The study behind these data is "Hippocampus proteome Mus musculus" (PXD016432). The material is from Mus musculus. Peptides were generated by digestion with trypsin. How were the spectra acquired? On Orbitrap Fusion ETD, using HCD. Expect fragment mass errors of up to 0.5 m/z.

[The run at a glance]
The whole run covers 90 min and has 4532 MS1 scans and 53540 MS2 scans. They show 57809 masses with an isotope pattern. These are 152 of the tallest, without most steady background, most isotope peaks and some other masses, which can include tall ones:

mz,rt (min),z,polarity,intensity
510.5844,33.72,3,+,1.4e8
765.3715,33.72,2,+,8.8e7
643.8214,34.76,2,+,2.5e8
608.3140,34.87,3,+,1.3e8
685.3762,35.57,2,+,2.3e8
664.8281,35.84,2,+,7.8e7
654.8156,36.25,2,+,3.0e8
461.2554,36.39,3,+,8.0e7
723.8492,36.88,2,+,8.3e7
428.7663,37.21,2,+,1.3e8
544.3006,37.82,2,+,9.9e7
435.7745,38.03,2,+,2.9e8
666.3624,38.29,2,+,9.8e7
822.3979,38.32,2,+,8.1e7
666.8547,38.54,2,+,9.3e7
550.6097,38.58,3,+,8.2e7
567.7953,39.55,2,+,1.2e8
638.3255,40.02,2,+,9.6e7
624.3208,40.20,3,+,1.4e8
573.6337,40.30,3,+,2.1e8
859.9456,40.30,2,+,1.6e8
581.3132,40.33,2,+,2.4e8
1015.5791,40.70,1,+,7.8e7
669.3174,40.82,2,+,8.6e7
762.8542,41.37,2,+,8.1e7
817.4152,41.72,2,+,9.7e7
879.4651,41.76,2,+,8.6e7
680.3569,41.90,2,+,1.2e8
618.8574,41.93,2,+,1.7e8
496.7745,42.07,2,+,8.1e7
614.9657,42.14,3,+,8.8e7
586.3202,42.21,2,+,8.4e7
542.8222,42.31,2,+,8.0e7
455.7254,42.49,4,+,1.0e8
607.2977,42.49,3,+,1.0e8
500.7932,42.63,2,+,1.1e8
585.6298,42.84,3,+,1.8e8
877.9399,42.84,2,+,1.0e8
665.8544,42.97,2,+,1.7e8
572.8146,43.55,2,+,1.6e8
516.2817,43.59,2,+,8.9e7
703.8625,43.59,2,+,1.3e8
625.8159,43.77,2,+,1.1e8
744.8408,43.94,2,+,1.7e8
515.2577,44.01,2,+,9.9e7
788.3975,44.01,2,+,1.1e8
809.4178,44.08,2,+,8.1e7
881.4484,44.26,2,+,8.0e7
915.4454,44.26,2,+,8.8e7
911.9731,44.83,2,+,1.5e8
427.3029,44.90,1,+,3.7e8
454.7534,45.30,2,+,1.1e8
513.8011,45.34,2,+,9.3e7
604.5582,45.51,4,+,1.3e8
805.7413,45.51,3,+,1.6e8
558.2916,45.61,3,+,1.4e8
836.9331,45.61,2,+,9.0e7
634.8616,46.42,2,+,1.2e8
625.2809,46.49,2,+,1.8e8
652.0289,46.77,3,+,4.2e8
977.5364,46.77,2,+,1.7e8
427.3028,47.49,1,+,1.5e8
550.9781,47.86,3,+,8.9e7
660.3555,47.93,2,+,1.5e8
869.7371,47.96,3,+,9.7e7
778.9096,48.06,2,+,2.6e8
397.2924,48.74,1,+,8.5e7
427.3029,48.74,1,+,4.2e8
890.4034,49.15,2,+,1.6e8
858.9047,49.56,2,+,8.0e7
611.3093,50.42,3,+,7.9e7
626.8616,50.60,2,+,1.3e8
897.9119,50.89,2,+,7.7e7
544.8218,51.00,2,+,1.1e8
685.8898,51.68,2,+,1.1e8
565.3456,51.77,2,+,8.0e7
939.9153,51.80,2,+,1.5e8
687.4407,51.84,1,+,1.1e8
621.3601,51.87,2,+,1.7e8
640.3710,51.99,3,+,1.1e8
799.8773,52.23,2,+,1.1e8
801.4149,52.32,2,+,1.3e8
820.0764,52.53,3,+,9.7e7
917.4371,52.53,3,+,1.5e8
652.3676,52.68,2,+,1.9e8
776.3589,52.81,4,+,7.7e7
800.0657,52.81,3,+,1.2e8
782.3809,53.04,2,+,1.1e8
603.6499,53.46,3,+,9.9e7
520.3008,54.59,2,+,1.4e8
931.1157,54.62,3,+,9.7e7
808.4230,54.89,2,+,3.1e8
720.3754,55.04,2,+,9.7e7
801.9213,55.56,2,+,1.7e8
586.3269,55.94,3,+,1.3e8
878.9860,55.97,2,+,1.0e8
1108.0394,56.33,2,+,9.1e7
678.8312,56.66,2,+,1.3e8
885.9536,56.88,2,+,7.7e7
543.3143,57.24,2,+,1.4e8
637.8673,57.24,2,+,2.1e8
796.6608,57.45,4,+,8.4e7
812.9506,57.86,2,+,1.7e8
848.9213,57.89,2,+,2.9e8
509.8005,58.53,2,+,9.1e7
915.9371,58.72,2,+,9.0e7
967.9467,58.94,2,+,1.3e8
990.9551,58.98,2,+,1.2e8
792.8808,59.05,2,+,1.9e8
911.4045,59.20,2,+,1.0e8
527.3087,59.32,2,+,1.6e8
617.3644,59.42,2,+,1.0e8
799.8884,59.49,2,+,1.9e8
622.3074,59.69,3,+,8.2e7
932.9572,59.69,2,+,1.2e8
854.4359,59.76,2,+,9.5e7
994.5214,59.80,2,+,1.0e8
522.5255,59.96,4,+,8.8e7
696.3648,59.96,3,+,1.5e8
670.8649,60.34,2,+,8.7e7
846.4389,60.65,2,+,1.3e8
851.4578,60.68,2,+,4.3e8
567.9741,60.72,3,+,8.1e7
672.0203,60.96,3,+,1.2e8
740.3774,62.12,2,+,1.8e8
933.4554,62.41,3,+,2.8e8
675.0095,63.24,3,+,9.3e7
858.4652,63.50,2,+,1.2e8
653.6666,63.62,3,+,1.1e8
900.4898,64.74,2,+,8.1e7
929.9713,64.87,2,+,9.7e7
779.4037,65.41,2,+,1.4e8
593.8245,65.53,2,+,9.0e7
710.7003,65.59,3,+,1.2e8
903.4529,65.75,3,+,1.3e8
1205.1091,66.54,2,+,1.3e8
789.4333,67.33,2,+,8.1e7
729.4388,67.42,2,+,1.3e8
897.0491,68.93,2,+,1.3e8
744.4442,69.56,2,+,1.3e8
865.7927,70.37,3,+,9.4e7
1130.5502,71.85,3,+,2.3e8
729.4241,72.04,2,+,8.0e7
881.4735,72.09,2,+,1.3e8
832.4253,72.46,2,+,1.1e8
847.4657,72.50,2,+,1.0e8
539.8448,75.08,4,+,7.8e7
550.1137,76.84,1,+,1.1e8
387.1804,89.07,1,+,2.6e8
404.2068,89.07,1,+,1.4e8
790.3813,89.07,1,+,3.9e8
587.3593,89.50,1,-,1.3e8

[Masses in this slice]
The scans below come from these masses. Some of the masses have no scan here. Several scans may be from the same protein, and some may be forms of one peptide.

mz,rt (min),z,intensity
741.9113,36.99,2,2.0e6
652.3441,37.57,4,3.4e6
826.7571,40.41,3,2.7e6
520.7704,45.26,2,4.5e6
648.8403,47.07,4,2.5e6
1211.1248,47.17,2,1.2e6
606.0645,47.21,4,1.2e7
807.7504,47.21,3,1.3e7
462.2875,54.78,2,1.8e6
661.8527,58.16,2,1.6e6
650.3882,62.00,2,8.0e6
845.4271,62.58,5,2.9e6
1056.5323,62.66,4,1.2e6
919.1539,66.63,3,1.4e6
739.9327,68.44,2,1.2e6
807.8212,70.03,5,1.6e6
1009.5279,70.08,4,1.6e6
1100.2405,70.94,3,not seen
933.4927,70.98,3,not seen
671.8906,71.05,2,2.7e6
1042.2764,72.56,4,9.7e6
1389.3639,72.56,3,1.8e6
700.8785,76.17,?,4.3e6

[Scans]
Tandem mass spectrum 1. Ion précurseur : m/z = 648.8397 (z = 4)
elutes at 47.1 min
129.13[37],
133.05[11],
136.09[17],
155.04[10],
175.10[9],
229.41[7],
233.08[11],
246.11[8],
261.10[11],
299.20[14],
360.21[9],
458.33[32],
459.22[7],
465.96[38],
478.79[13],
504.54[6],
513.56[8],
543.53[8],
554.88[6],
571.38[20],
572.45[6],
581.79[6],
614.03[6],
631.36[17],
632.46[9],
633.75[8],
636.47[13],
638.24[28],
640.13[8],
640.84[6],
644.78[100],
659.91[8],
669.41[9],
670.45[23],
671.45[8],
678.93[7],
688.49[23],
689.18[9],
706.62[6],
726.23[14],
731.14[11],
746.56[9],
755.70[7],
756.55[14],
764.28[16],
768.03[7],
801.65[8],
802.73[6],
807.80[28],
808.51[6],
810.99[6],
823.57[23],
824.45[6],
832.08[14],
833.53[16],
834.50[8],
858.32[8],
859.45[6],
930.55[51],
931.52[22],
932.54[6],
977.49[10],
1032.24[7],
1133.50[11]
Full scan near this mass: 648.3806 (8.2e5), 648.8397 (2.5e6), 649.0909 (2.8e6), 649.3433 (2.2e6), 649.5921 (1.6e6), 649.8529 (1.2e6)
Suggested sequence: unknown

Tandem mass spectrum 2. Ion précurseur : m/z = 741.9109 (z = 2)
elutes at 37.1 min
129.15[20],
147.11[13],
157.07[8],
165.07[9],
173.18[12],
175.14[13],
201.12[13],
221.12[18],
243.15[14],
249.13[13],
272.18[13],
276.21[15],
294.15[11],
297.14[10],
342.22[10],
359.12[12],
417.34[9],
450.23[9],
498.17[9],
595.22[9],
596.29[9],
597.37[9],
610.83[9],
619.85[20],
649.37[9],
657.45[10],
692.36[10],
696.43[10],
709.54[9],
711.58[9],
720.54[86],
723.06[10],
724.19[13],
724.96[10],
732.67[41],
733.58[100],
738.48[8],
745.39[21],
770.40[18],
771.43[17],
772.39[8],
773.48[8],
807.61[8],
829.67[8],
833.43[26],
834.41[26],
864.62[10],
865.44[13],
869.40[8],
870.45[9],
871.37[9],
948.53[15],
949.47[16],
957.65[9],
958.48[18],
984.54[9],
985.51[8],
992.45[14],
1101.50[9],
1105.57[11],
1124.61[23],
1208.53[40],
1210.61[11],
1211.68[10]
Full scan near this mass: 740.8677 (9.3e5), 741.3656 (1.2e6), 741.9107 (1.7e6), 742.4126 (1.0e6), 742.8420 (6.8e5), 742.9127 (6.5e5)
Suggested sequence: (carb)-GAAVSNNIVVRPSR
Confidence: 60%
Competing matches: none close
Source protein: Neuronal cell adhesion molecule (Nrcam, Q810U4), if the peptide is right
Fragment annotation: 157.07: y1-H2O, 175.14: y1, 243.15: b3, 342.22: b4, 359.12: y3, 596.29: y5-H2O, 657.45: b7, 696.43: y6-NH3, 732.67: precursor-H2O(2+), 770.40: b8, 869.40: b9, 1124.61: b11

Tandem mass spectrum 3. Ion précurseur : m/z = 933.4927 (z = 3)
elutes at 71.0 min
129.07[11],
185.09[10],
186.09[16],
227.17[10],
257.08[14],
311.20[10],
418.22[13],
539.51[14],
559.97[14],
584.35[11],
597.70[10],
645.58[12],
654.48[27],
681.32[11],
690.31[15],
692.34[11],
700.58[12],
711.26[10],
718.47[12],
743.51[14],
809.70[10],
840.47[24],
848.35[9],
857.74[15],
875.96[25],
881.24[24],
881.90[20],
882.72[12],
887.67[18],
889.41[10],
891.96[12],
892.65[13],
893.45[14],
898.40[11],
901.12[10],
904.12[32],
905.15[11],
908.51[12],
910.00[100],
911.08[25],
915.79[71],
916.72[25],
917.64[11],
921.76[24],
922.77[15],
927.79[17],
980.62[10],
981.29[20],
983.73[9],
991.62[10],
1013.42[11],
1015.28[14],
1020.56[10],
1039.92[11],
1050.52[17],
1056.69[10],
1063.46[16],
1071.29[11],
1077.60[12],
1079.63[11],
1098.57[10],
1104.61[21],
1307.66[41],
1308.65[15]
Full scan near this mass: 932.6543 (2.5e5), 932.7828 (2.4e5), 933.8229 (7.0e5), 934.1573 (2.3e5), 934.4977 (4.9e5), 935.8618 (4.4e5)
Suggested sequence: (carb)-AAAPDRTNPLNITLPFSFIDYYKK
Confidence: 35%
Competing matches: none close
Source protein: Heat shock 70 kDa protein 12A (Hspa12a, Q8K0U4), if the peptide is right
Fragment annotation: 129.07: y1-H2O or b3(2+), 186.09: b2, 257.08: b3, 654.48: y10(2+), 690.31: b13(2+), 840.47: b8, 927.79: precursor-H2O(3+), 1050.52: b10, 1063.46: y8, 1307.66: y10, 1308.65: y10 13C

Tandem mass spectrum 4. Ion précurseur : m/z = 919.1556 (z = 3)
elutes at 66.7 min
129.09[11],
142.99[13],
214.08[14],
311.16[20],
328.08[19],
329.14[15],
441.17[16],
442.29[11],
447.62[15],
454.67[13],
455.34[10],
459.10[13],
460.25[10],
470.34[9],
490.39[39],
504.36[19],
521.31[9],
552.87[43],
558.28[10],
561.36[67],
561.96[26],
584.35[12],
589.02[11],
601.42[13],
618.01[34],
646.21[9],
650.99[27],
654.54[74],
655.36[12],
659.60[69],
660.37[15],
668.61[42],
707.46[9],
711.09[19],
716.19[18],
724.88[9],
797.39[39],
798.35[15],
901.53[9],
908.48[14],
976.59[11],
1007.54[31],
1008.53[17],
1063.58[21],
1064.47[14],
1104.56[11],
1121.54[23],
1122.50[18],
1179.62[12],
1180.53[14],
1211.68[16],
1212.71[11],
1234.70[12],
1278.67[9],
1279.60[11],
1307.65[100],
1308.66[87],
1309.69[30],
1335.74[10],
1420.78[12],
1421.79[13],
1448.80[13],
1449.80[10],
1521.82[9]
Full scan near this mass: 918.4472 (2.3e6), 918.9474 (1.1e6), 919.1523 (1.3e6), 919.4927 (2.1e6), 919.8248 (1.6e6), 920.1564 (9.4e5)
Suggested sequence: AAAPDRTNPLNITLPFSFIDYYKK
Confidence: 99%
Competing matches: none close
Source protein: Heat shock 70 kDa protein 12A (Hspa12a, Q8K0U4)
Fragment annotation: 129.09: y1-H2O, 142.99: b2, 214.08: b3, 311.16: b4, 447.62: b9(2+), 504.36: b10(2+), 561.36: b11(2+), 601.42: y4, 618.01: b12(2+), 654.54: y10(2+), 659.60: b13-H2O(2+), 668.61: b13(2+), 711.09: y11(2+), 724.88: b14(2+), 797.39: b8, 798.35: b8 13C, 976.59: y7, 1007.54: b10, 1008.53: b10 13C, 1063.58: y8, 1064.47: y8 13C, 1104.56: b11-NH3, 1121.54: b11, 1122.50: b11 13C, 1234.70: b12, 1307.65: y10, 1308.66: y10 13C, 1335.74: b13, 1420.78: y11, 1421.79: y11 13C, 1448.80: b14, 1449.80: b14 13C, 1521.82: y12

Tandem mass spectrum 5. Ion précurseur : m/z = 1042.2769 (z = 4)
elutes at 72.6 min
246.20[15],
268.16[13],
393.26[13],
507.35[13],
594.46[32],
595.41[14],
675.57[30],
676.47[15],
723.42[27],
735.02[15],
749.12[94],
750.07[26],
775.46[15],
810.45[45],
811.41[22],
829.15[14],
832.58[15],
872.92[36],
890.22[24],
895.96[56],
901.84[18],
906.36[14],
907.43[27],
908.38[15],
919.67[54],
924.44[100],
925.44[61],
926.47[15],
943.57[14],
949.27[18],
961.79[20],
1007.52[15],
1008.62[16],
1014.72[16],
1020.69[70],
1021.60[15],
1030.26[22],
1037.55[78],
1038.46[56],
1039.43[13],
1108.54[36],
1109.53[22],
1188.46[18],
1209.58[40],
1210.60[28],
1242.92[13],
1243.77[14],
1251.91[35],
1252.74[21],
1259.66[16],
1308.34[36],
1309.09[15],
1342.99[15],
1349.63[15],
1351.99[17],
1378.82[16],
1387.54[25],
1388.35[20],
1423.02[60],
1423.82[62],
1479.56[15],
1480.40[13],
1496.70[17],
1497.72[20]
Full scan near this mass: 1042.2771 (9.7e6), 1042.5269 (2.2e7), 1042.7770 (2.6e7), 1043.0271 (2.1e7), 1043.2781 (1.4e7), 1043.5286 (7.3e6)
Suggested sequence: AALPSHVVTMLDNFPTNLHPMSQLSAAITALNSESNFAR
Confidence: 99%
Competing matches: none close
Source protein: Citrate synthase, mitochondrial (Cs, Q9CZU6)
Fragment annotation: 246.20: y2, 393.26: y3, 507.35: y4, 594.46: y5, 595.41: y5 13C, 675.57: b13(2+), 723.42: y6, 749.12: b14(2+) or y21(3+), 775.46: b8, 810.45: y7, 811.41: y7 13C, 872.92: b24(3+), 901.84: b25(3+), 906.36: y8-H2O, 907.43: y8-NH3, 908.38: y8-NH3 13C, 924.44: y8, 925.44: y8 13C, 961.79: b18(2+), 1007.52: b10, 1030.26: b19(2+), 1037.55: y9, 1038.46: y9 13C, 1108.54: y10, 1109.53: y10 13C, 1209.58: y11, 1210.60: y11 13C, 1251.91: b23(2+), 1308.34: b24(2+), 1349.63: b13, 1351.99: b25(2+), 1387.54: b26(2+), 1423.02: b27(2+), 1479.56: b28(2+), 1496.70: b14

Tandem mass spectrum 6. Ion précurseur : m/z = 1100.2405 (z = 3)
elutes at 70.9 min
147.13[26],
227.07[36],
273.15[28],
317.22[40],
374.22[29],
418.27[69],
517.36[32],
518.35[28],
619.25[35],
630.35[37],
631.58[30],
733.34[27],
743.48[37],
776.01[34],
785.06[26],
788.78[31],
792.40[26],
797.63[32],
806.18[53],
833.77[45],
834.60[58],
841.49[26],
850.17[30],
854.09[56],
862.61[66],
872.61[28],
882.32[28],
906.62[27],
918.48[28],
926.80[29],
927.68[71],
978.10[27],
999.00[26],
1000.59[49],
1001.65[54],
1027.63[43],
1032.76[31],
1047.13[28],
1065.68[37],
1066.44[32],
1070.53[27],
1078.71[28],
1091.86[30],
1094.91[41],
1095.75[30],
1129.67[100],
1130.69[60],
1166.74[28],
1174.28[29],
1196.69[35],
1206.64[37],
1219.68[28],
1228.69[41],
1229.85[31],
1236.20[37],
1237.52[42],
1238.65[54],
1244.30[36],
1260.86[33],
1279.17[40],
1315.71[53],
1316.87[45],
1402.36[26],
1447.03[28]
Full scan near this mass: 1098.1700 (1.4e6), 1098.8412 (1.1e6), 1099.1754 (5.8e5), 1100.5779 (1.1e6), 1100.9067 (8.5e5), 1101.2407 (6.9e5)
Suggested sequence: TK(carb)QFAPIHAEAPEFIEMSVEQEILVTGIK
Confidence: 20%
Competing matches: (carb)-TKQFAPIHAEAPEFIEMSVEQEILVTGIK - 5%
Localization is not certain.
Source protein: ATP synthase F(1) complex catalytic subunit beta, mitochondrial (Atp5f1b, P56480), if the peptide is right
Fragment annotation (best match): 147.13: y1, 273.15: b2, 317.22: y3, 418.27: y4, 517.36: y5, 619.25: b5 or b11(2+), 630.35: y6, 743.48: y7, 788.78: y14(2+), 806.18: b14(2+), 862.61: b15(2+), 872.61: y8, 926.80: b16(2+), 1000.59: y9, 1129.67: y10, 1130.69: y10 13C, 1219.68: b11-H2O, 1228.69: y11, 1229.85: y11 13C, 1237.52: b11, 1315.71: y12, 1316.87: y12 13C

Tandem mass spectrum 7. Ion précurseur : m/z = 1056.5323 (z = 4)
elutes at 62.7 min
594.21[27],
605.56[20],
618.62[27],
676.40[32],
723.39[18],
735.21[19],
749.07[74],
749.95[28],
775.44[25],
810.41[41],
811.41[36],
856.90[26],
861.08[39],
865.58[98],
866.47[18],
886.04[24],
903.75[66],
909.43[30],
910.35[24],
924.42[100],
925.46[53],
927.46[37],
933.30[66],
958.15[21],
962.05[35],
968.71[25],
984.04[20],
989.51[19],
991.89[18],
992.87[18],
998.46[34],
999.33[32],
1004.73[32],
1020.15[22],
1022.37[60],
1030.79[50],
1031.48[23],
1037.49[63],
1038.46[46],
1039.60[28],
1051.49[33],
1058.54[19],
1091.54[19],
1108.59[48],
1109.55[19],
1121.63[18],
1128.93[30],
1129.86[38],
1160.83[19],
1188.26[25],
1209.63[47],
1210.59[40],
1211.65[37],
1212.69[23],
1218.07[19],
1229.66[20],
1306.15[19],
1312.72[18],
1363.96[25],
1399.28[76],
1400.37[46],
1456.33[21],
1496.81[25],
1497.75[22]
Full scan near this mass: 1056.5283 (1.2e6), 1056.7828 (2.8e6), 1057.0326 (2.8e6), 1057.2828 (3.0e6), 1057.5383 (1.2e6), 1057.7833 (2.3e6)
Suggested sequence: AALPSHVVTMLDNFPTNLH(cam)PMSQLSAAITALNSESNFAR
Confidence: 20%
Competing matches: AALPSHVVTMLDNFPTNLHPM(cam)SQLSAAITALNSESNFAR - 10%
Localization is not certain.
Source protein: Citrate synthase, mitochondrial (Cs, Q9CZU6), if the peptide is right
Fragment annotation (best match): 594.21: y5, 605.56: y11(2+), 618.62: b12(2+), 676.40: b7, 723.39: y6, 749.07: b14(2+), 775.44: b8, 810.41: y7, 924.42: y8, 925.46: y8 13C, 989.51: b10-H2O, 1037.49: y9, 1038.46: y9 13C, 1058.54: b19(2+), 1091.54: y10-NH3, 1108.59: y10, 1109.55: y10 13C, 1209.63: y11, 1210.59: y11 13C, 1496.81: b14, 1497.75: b14 13C

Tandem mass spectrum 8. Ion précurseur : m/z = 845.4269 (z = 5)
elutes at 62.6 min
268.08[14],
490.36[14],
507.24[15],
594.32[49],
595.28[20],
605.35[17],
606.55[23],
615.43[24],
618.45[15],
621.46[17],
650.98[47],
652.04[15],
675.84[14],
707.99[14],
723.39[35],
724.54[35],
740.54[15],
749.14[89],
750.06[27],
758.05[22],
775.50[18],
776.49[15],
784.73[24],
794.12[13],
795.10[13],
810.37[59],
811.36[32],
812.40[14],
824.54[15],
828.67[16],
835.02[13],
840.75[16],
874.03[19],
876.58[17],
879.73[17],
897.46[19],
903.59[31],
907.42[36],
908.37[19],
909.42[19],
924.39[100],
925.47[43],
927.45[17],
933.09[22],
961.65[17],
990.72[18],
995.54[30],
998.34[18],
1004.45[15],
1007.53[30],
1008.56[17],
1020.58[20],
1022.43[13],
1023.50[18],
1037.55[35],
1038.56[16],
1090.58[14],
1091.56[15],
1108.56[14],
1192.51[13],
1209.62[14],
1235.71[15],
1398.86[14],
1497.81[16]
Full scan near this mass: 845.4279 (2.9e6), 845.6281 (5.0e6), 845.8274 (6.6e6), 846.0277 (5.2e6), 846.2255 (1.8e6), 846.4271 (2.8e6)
Suggested sequence: AALPSHVVTMLDNFPTNLHPM(cam)SQLSAAITALNSESNFAR
Confidence: 20%
Competing matches: AALPSHVVTMLDNFPTNLH(cam)PMSQLSAAITALNSESNFAR - 15%
Localization is not certain.
Source protein: Citrate synthase, mitochondrial (Cs, Q9CZU6), if the peptide is right
Fragment annotation (best match): 507.24: y4, 594.32: y5, 595.28: y5 13C, 605.35: y11(2+), 618.45: b12(2+), 675.84: b13(2+), 723.39: y6, 749.14: b14(2+), 775.50: b8, 810.37: y7, 811.36: y7 13C, 876.58: b9, 907.42: y8-NH3, 908.37: y8-NH3 13C, 924.39: y8, 925.47: y8 13C, 961.65: b18(2+), 1007.53: b10, 1008.56: b10 13C, 1037.55: y9, 1038.56: y9 13C, 1090.58: y10-H2O, 1091.56: y10-NH3, 1108.56: y10, 1209.62: y11, 1235.71: b12

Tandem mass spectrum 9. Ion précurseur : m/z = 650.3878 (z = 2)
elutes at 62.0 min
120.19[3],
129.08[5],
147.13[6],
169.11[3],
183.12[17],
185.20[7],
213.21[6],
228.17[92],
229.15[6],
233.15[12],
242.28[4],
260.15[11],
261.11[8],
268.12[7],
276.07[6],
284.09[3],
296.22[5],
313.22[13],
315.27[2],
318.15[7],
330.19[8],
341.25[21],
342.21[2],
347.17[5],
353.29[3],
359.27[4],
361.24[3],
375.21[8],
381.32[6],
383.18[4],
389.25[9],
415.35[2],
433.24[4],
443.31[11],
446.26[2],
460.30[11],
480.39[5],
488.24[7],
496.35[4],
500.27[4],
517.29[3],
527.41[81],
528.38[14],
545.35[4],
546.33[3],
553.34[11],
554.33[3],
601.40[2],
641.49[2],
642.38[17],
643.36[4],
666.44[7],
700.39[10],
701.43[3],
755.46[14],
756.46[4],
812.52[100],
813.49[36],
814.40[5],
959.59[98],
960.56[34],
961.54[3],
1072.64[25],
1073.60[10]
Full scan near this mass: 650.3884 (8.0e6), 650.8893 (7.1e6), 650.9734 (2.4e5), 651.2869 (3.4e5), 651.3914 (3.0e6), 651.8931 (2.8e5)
Suggested sequence: GAVLFGLDPAVIK
Confidence: 99%
Competing matches: none close
Source protein: Heat shock 70 kDa protein 12A (Hspa12a, Q8K0U4)
Fragment annotation: 120.19: immonium F, 147.13: y1, 228.17: b3, 242.28: y2-H2O, 260.15: y2, 313.22: a4, 341.25: b4, 359.27: y3, 460.30: a5, 480.39: y9(2+), 488.24: b5, 517.29: a6, 527.41: y5, 528.38: y5 13C, 545.35: b6, 642.38: y6, 643.36: y6 13C, 755.46: y7, 756.46: y7 13C, 812.52: y8, 813.49: y8 13C, 959.59: y9, 960.56: y9 13C, 1072.64: y10, 1073.60: y10 13C

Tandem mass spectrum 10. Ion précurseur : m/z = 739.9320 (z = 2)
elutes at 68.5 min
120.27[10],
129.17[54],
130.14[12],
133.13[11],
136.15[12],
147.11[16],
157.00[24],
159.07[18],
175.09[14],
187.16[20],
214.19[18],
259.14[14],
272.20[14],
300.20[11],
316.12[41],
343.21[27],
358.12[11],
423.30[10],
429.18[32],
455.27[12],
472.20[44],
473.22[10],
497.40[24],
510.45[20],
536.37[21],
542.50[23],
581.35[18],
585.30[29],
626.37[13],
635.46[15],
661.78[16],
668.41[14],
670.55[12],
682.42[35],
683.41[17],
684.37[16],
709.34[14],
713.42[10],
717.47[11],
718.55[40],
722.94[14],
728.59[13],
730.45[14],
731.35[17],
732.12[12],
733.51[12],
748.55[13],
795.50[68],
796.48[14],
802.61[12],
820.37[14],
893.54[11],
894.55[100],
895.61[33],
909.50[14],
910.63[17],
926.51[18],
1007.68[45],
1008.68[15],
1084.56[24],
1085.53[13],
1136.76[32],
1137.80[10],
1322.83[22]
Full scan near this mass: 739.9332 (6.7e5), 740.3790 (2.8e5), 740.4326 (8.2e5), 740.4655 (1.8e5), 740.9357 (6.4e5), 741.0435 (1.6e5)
Suggested sequence: (carb)-IGEEIVITAHILK
Confidence: 85%
Competing matches: none close
Source protein: Acyl-coenzyme A thioesterase 13 (Acot13, Q9CQR4)
Fragment annotation: 129.17: a1, 147.11: y1, 157.00: b1, 214.19: b2, 343.21: b3, 472.20: b4, 473.22: b4 13C, 510.45: y4, 581.35: y5, 585.30: b5, 682.42: y6, 683.41: y6 13C, 795.50: y7, 796.48: y7 13C, 894.55: y8, 895.61: y8 13C, 1007.68: y9, 1008.68: y9 13C, 1136.76: y10, 1137.80: y10 13C, 1322.83: y12

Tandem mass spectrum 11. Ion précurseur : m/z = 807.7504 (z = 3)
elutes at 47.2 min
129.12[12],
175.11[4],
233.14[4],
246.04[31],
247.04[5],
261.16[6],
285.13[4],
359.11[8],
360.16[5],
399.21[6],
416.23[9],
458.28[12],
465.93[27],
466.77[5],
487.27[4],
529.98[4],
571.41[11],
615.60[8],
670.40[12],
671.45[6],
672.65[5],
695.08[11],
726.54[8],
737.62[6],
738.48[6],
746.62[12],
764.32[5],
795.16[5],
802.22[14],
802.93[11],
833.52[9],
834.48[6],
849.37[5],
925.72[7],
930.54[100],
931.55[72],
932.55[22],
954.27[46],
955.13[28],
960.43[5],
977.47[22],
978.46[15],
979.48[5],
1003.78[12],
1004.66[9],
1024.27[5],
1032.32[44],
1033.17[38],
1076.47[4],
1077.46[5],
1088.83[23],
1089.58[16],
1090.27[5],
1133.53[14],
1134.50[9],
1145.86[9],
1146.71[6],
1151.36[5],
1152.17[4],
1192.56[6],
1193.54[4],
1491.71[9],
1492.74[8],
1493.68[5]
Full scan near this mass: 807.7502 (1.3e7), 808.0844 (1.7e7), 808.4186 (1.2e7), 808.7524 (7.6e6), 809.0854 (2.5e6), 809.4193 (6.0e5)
Suggested sequence: MNLGVGAYRDDNGKPYVLPSVR
Confidence: 99%
Competing matches: none close
Source protein: Aspartate aminotransferase, mitochondrial (Got2, P05202)
Fragment annotation: 175.11: y1, 246.04: b2, 359.11: b3, 399.21: b4-NH3, 416.23: b4, 458.28: y4, 465.93: y8(2+), 529.98: y9(2+), 571.41: y5, 615.60: y11(2+), 670.40: y6, 671.45: y6 13C, 746.62: b14(2+), 795.16: b15(2+), 833.52: y7, 834.48: y7 13C, 930.54: y8, 931.55: y8 13C, 954.27: y17(2+), 1003.78: y18(2+), 1032.32: y19(2+), 1077.46: b10, 1088.83: y20(2+), 1145.86: y21(2+), 1192.56: b11, 1193.54: b11 13C, 1491.71: b14, 1492.74: b14 13C

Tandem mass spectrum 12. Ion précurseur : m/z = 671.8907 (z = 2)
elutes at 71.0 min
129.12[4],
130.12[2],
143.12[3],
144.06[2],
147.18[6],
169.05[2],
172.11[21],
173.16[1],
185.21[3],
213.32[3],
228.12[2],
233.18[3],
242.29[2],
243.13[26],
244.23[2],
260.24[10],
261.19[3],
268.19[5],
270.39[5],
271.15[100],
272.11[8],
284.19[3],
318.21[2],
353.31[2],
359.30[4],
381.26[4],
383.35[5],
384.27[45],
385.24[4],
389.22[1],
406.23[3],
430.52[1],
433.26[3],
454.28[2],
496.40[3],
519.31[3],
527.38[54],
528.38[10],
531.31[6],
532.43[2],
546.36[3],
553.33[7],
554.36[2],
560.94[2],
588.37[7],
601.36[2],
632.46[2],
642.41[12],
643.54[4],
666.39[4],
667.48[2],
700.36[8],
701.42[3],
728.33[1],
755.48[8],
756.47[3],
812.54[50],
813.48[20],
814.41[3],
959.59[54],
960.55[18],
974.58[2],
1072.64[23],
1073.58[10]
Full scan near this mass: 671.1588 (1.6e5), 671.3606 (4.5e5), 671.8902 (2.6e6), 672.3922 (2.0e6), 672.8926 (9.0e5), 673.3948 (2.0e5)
Relative to scan 9, this peptide measures about 43.01 Da heavier. Recurring here: scan 9's y2, y3, y5, y6, y7, y8, y9 and y10. Moved by the same mass: that scan's b3 to 271.15, b4 to 384.27, b5 to 531.31, b6 to 588.37.
Suggested sequence: (carb)-GAVLFGLDPAVIK
Confidence: 90%
Competing matches: none close
Source protein: Heat shock 70 kDa protein 12A (Hspa12a, Q8K0U4)
Fragment annotation: 129.12: y1-H2O, 147.18: y1, 172.11: b2, 242.29: y2-H2O, 243.13: a3, 260.24: y2, 271.15: b3, 359.30: y3, 384.27: b4, 385.24: b4 13C, 527.38: y5, 528.38: y5 13C, 531.31: b5, 532.43: b5 13C, 588.37: b6, 642.41: y6, 643.54: y6 13C, 701.42: b7, 755.48: y7, 756.47: y7 13C, 812.54: y8, 813.48: y8 13C, 959.59: y9, 960.55: y9 13C, 1072.64: y10, 1073.58: y10 13C

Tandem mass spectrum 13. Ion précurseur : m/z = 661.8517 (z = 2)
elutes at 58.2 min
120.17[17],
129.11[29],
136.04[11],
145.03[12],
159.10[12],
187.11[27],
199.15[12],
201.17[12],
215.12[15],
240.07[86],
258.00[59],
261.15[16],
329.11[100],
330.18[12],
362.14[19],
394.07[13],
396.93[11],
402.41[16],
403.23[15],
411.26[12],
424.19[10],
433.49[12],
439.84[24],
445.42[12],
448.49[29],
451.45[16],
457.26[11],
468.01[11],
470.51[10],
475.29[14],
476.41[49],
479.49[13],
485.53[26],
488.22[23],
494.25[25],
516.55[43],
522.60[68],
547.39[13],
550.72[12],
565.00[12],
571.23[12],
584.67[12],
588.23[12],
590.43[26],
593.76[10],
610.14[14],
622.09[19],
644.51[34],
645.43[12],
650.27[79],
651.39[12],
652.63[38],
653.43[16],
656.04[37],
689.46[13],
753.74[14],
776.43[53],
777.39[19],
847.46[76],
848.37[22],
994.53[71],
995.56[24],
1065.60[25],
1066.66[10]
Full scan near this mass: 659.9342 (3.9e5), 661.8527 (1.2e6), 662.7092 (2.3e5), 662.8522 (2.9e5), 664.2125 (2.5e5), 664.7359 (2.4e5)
Suggested sequence: (carb)-TLAFASVDLTNK
Confidence: 90%
Competing matches: none close
Source protein: Acyl-coenzyme A thioesterase 13 (Acot13, Q9CQR4)
Fragment annotation: 120.17: immonium F, 129.11: y1-H2O, 145.03: b1, 240.07: b2-H2O, 258.00: b2, 261.15: y2, 329.11: b3, 362.14: y3, 424.19: y8(2+), 457.26: y4-H2O, 475.29: y4, 476.41: b4, 547.39: b5, 590.43: y5, 652.63: precursor-H2O(2+), 689.46: y6, 776.43: y7, 777.39: y7 13C, 847.46: y8, 994.53: y9, 995.56: y9 13C, 1065.60: y10, 1066.66: y10 13C

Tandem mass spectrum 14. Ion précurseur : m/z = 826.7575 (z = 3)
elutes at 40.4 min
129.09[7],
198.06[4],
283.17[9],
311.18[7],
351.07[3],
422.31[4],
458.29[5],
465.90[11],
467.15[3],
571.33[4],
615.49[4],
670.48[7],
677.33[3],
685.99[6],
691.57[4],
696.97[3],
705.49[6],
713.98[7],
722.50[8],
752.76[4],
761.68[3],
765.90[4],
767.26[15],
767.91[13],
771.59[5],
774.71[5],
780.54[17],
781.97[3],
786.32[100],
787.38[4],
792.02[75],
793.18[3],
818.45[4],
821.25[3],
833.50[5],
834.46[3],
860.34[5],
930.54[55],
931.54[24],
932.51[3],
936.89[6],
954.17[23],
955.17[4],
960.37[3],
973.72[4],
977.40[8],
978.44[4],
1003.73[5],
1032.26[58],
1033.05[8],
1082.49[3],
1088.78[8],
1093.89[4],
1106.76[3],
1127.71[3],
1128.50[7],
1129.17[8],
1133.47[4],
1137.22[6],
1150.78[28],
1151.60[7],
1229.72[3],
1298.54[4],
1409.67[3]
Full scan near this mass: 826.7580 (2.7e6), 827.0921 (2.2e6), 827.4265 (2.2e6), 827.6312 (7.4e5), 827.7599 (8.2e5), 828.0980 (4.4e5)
Suggested sequence: M(cam)NLGVGAYRDDNGKPYVLPSVR
Confidence: 20%
Competing matches: (cam)-MNLGVGAYRDDNGKPYVLPSVR - 15%
Localization is not certain.
Source protein: Aspartate aminotransferase, mitochondrial (Got2, P05202), if the peptide is right
Fragment annotation (best match): 458.29: y4, 465.90: y8(2+), 571.33: y5, 615.49: y11(2+), 670.48: y6, 833.50: y7, 834.46: y7 13C, 930.54: y8, 931.54: y8 13C, 954.17: y17(2+), 1003.73: y18(2+), 1032.26: y19(2+), 1088.78: y20(2+), 1229.72: y11

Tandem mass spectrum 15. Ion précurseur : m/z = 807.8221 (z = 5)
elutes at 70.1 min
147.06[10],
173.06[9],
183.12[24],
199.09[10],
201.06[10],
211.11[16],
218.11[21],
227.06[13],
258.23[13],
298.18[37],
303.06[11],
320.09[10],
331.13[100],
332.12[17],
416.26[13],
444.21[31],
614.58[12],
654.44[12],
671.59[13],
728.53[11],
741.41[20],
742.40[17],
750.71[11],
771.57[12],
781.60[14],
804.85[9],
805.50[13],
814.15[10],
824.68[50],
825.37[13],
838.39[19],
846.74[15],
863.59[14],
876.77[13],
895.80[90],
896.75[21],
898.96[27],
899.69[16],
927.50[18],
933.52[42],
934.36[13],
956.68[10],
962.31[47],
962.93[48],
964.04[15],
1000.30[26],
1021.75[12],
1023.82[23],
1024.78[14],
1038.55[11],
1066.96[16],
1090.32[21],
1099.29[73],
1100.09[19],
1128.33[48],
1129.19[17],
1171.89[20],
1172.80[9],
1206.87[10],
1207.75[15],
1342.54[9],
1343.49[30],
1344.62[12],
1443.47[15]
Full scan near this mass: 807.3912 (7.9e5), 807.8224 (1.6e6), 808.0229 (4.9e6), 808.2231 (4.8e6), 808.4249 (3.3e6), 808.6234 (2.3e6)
Suggested sequence: C(cam)GLLPISPEALSLGDVAYHDYHGILVDEEEKILIQK
Confidence: 99%
Competing matches: none close
Source protein: Alpha-adducin (Add1, Q9QYC0)
Fragment annotation: 147.06: y1, 218.11: b2, 303.06: a3, 331.13: b3, 444.21: b4, 614.58: y5, 654.44: b6, 741.41: b7, 781.60: y19(3+), 814.15: y14(2+), 838.39: b8, 876.77: y22(3+), 895.80: y23(3+), 933.52: y24(3+), 962.31: y25(3+), 1021.75: y17(2+), 1023.82: y27(3+), 1038.55: b10, 1090.32: y18(2+), 1099.29: y29(3+), 1128.33: y30(3+), 1171.89: y19(2+), 1342.54: y23(2+), 1343.49: y11, 1344.62: y11 13C

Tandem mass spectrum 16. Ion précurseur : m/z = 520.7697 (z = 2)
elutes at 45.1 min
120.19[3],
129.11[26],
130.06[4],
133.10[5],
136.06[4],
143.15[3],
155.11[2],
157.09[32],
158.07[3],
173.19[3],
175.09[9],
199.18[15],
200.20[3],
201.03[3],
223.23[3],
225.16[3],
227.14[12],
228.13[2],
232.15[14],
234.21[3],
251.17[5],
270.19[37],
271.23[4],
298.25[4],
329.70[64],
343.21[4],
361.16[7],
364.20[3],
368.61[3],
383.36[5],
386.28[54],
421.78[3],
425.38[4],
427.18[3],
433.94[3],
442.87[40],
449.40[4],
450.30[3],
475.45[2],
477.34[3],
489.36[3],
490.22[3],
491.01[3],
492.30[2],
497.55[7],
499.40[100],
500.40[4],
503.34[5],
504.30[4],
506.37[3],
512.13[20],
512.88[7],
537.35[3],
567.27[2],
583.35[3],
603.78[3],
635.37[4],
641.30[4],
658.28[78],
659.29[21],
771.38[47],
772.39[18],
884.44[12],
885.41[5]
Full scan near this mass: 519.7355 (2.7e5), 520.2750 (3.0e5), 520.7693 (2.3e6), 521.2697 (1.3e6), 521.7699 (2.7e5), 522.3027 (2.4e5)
Suggested sequence: (carb)-LLLHC(cam)EGR
Confidence: 90%
Competing matches: none close
Source protein: Cell adhesion molecule 3 (Cadm3, Q99N28)
Fragment annotation: 129.11: a1, 157.09: b1, 175.09: y1, 232.15: y2, 270.19: b2, 329.70: y5(2+), 343.21: y3-H2O, 361.16: y3, 383.36: b3, 386.28: y6(2+), 442.87: y7(2+), 492.30: a4, 641.30: y5-NH3, 658.28: y5, 659.29: y5 13C, 771.38: y6, 772.39: y6 13C, 884.44: y7, 885.41: y7 13C

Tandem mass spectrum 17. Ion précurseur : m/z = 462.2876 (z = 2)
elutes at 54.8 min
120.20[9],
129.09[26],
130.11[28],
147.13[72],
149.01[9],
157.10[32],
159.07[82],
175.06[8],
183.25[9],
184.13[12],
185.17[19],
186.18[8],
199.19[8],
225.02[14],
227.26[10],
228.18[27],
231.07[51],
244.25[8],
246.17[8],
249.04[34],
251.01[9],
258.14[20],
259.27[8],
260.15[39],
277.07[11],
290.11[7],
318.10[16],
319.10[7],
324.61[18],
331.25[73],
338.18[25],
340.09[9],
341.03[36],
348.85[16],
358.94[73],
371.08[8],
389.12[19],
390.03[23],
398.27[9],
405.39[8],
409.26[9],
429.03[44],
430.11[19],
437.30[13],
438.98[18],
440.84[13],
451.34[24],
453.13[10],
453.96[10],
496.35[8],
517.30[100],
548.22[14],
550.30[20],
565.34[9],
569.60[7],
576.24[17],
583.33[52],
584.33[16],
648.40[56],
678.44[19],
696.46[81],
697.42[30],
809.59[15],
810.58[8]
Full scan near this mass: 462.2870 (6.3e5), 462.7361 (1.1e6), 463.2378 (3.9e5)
Suggested sequence: (carb)-AILSHLVK
Confidence: 85%
Competing matches: none close
Source protein: DmX-like protein 2 (Dmxl2, Q8BPN8) (or a close relative)
Fragment annotation: 129.09: y1-H2O, 130.11: y1-NH3, 147.13: y1, 228.18: b2, 246.17: y2, 348.85: y6(2+), 405.39: y7(2+), 496.35: y4, 565.34: b5, 583.33: y5, 584.33: y5 13C, 678.44: b6, 696.46: y6, 697.42: y6 13C, 809.59: y7, 810.58: y7 13C

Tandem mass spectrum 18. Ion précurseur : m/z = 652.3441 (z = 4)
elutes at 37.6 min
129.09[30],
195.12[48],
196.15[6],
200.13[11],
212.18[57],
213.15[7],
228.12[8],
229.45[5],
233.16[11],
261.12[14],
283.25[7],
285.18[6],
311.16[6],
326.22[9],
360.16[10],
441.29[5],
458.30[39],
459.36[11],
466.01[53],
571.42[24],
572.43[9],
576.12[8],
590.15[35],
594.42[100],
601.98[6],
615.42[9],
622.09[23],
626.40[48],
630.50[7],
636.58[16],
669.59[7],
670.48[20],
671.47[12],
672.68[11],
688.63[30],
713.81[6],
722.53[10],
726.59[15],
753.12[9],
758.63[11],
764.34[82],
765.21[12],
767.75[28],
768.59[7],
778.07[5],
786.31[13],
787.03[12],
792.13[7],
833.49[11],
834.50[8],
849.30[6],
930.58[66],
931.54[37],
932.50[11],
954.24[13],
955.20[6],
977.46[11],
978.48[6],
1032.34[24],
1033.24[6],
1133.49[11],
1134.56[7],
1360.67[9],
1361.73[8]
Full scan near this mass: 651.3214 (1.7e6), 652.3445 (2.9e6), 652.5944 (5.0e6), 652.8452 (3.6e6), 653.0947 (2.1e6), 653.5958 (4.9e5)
Suggested sequence: KM(cam)NLGVGAYRDDNGKPYVLPSVR
Confidence: 45%
Competing matches: KMNLGVGAYRD(cam)DNGKPYVLPSVR - 15%; KMNLGVGAYRDD(cam)NGKPYVLPSVR - 10%
Localization is not certain.
Source protein: Aspartate aminotransferase, mitochondrial (Got2, P05202), if the peptide is right
Fragment annotation (best match): 441.29: y4-NH3, 458.30: y4, 459.36: y4 13C, 466.01: y8(2+), 571.42: y5, 572.43: y5 13C, 615.42: y11(2+), 636.58: y17(3+), 669.59: y18(3+), 670.48: y6, 688.63: y19(3+), 764.34: y21(3+), 833.49: y7, 930.58: y8, 931.54: y8 13C, 954.24: y17(2+), 1032.34: y19(2+)

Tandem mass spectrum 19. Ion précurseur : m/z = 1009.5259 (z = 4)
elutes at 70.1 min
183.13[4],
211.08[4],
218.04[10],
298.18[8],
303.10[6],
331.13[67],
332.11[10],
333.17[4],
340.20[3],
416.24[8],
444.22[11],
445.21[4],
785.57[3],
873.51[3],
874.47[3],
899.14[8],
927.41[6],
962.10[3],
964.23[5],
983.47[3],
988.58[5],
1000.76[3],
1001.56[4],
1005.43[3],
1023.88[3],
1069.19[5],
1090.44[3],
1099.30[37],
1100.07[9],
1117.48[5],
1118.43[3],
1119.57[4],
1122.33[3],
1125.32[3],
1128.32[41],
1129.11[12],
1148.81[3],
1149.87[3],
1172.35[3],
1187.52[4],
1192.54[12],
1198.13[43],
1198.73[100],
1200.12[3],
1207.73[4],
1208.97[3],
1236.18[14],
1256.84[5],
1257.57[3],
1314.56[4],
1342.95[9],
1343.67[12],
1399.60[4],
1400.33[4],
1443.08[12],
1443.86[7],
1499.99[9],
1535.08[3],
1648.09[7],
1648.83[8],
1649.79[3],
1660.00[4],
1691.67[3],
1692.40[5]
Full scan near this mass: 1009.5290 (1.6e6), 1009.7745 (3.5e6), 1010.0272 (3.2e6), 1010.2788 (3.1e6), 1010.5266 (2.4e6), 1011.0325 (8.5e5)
The same neutral mass as scan 15, at another charge and at about the same time. Recurring here: scan 15's b2, b3, b4, y11, y23(2+), y29(3+) and y30(3+).
Suggested sequence: C(cam)GLLPISPEALSLGDVAYHDYHGILVDEEEKILIQK
Confidence: 90%
Competing matches: none close
Source protein: Alpha-adducin (Add1, Q9QYC0)
Fragment annotation: 218.04: b2, 303.10: a3, 331.13: b3, 416.24: a4, 444.22: b4, 445.21: b4 13C, 785.57: y13(2+), 964.23: y16(2+), 983.47: y8-NH3, 988.58: b19-H2O(2+), 1000.76: y8, 1099.30: y29(3+), 1128.32: y30(3+), 1198.13: y32(3+), 1256.84: y21(2+), 1342.95: y23(2+), 1343.67: y11, 1443.08: y25(2+), 1535.08: y27(2+), 1648.09: y29(2+), 1691.67: y30(2+)

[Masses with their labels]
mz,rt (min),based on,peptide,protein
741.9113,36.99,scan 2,(carb)-GAAVSNNIVVRPSR (uncertain),"Nrcam, if the peptide is right"
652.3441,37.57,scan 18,KM(cam)NLGVGAYRDDNGKPYVLPSVR (only a guess),"Got2, if the peptide is right"
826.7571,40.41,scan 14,M(cam)NLGVGAYRDDNGKPYVLPSVR (only a guess),"Got2, if the peptide is right"
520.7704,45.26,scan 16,(carb)-LLLHC(cam)EGR,Cadm3
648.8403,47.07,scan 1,unknown,-
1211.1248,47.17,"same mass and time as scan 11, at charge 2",MNLGVGAYRDDNGKPYVLPSVR,Got2
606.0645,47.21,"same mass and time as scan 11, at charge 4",MNLGVGAYRDDNGKPYVLPSVR,Got2
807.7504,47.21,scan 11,MNLGVGAYRDDNGKPYVLPSVR,Got2
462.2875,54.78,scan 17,(carb)-AILSHLVK,Dmxl2 (or a close relative)
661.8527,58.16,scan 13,(carb)-TLAFASVDLTNK,Acot13
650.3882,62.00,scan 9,GAVLFGLDPAVIK,Hspa12a
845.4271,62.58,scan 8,AALPSHVVTMLDNFPTNLHPM(cam)SQLSAAITALNSESNFAR (only a guess),"Cs, if the peptide is right"
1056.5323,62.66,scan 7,AALPSHVVTMLDNFPTNLH(cam)PMSQLSAAITALNSESNFAR (only a guess),"Cs, if the peptide is right"
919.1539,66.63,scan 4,AAAPDRTNPLNITLPFSFIDYYKK,Hspa12a
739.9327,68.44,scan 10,(carb)-IGEEIVITAHILK,Acot13
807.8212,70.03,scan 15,C(cam)GLLPISPEALSLGDVAYHDYHGILVDEEEKILIQK,Add1
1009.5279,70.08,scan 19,C(cam)GLLPISPEALSLGDVAYHDYHGILVDEEEKILIQK,Add1
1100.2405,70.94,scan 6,TK(carb)QFAPIHAEAPEFIEMSVEQEILVTGIK (only a guess),"Atp5f1b, if the peptide is right"
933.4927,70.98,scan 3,(carb)-AAAPDRTNPLNITLPFSFIDYYKK (only a guess),"Hspa12a, if the peptide is right"
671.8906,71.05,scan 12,(carb)-GAVLFGLDPAVIK,Hspa12a
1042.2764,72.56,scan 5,AALPSHVVTMLDNFPTNLHPMSQLSAAITALNSESNFAR,Cs
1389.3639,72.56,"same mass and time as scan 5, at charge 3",AALPSHVVTMLDNFPTNLHPMSQLSAAITALNSESNFAR,Cs
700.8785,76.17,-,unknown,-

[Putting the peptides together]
- Scans 4, 9 and 12: 2 peptides of Heat shock 70 kDa protein 12A (Hspa12a, Q8K0U4). These scans cover residues 392-415 and 517-529 of its 675 residues. Scan 3 may belong here too.
- Scans 10 and 13: 2 peptides of Acyl-coenzyme A thioesterase 13 (Acot13, Q9CQR4). These scans cover residues 96-108 and 112-123 of its 140 residues.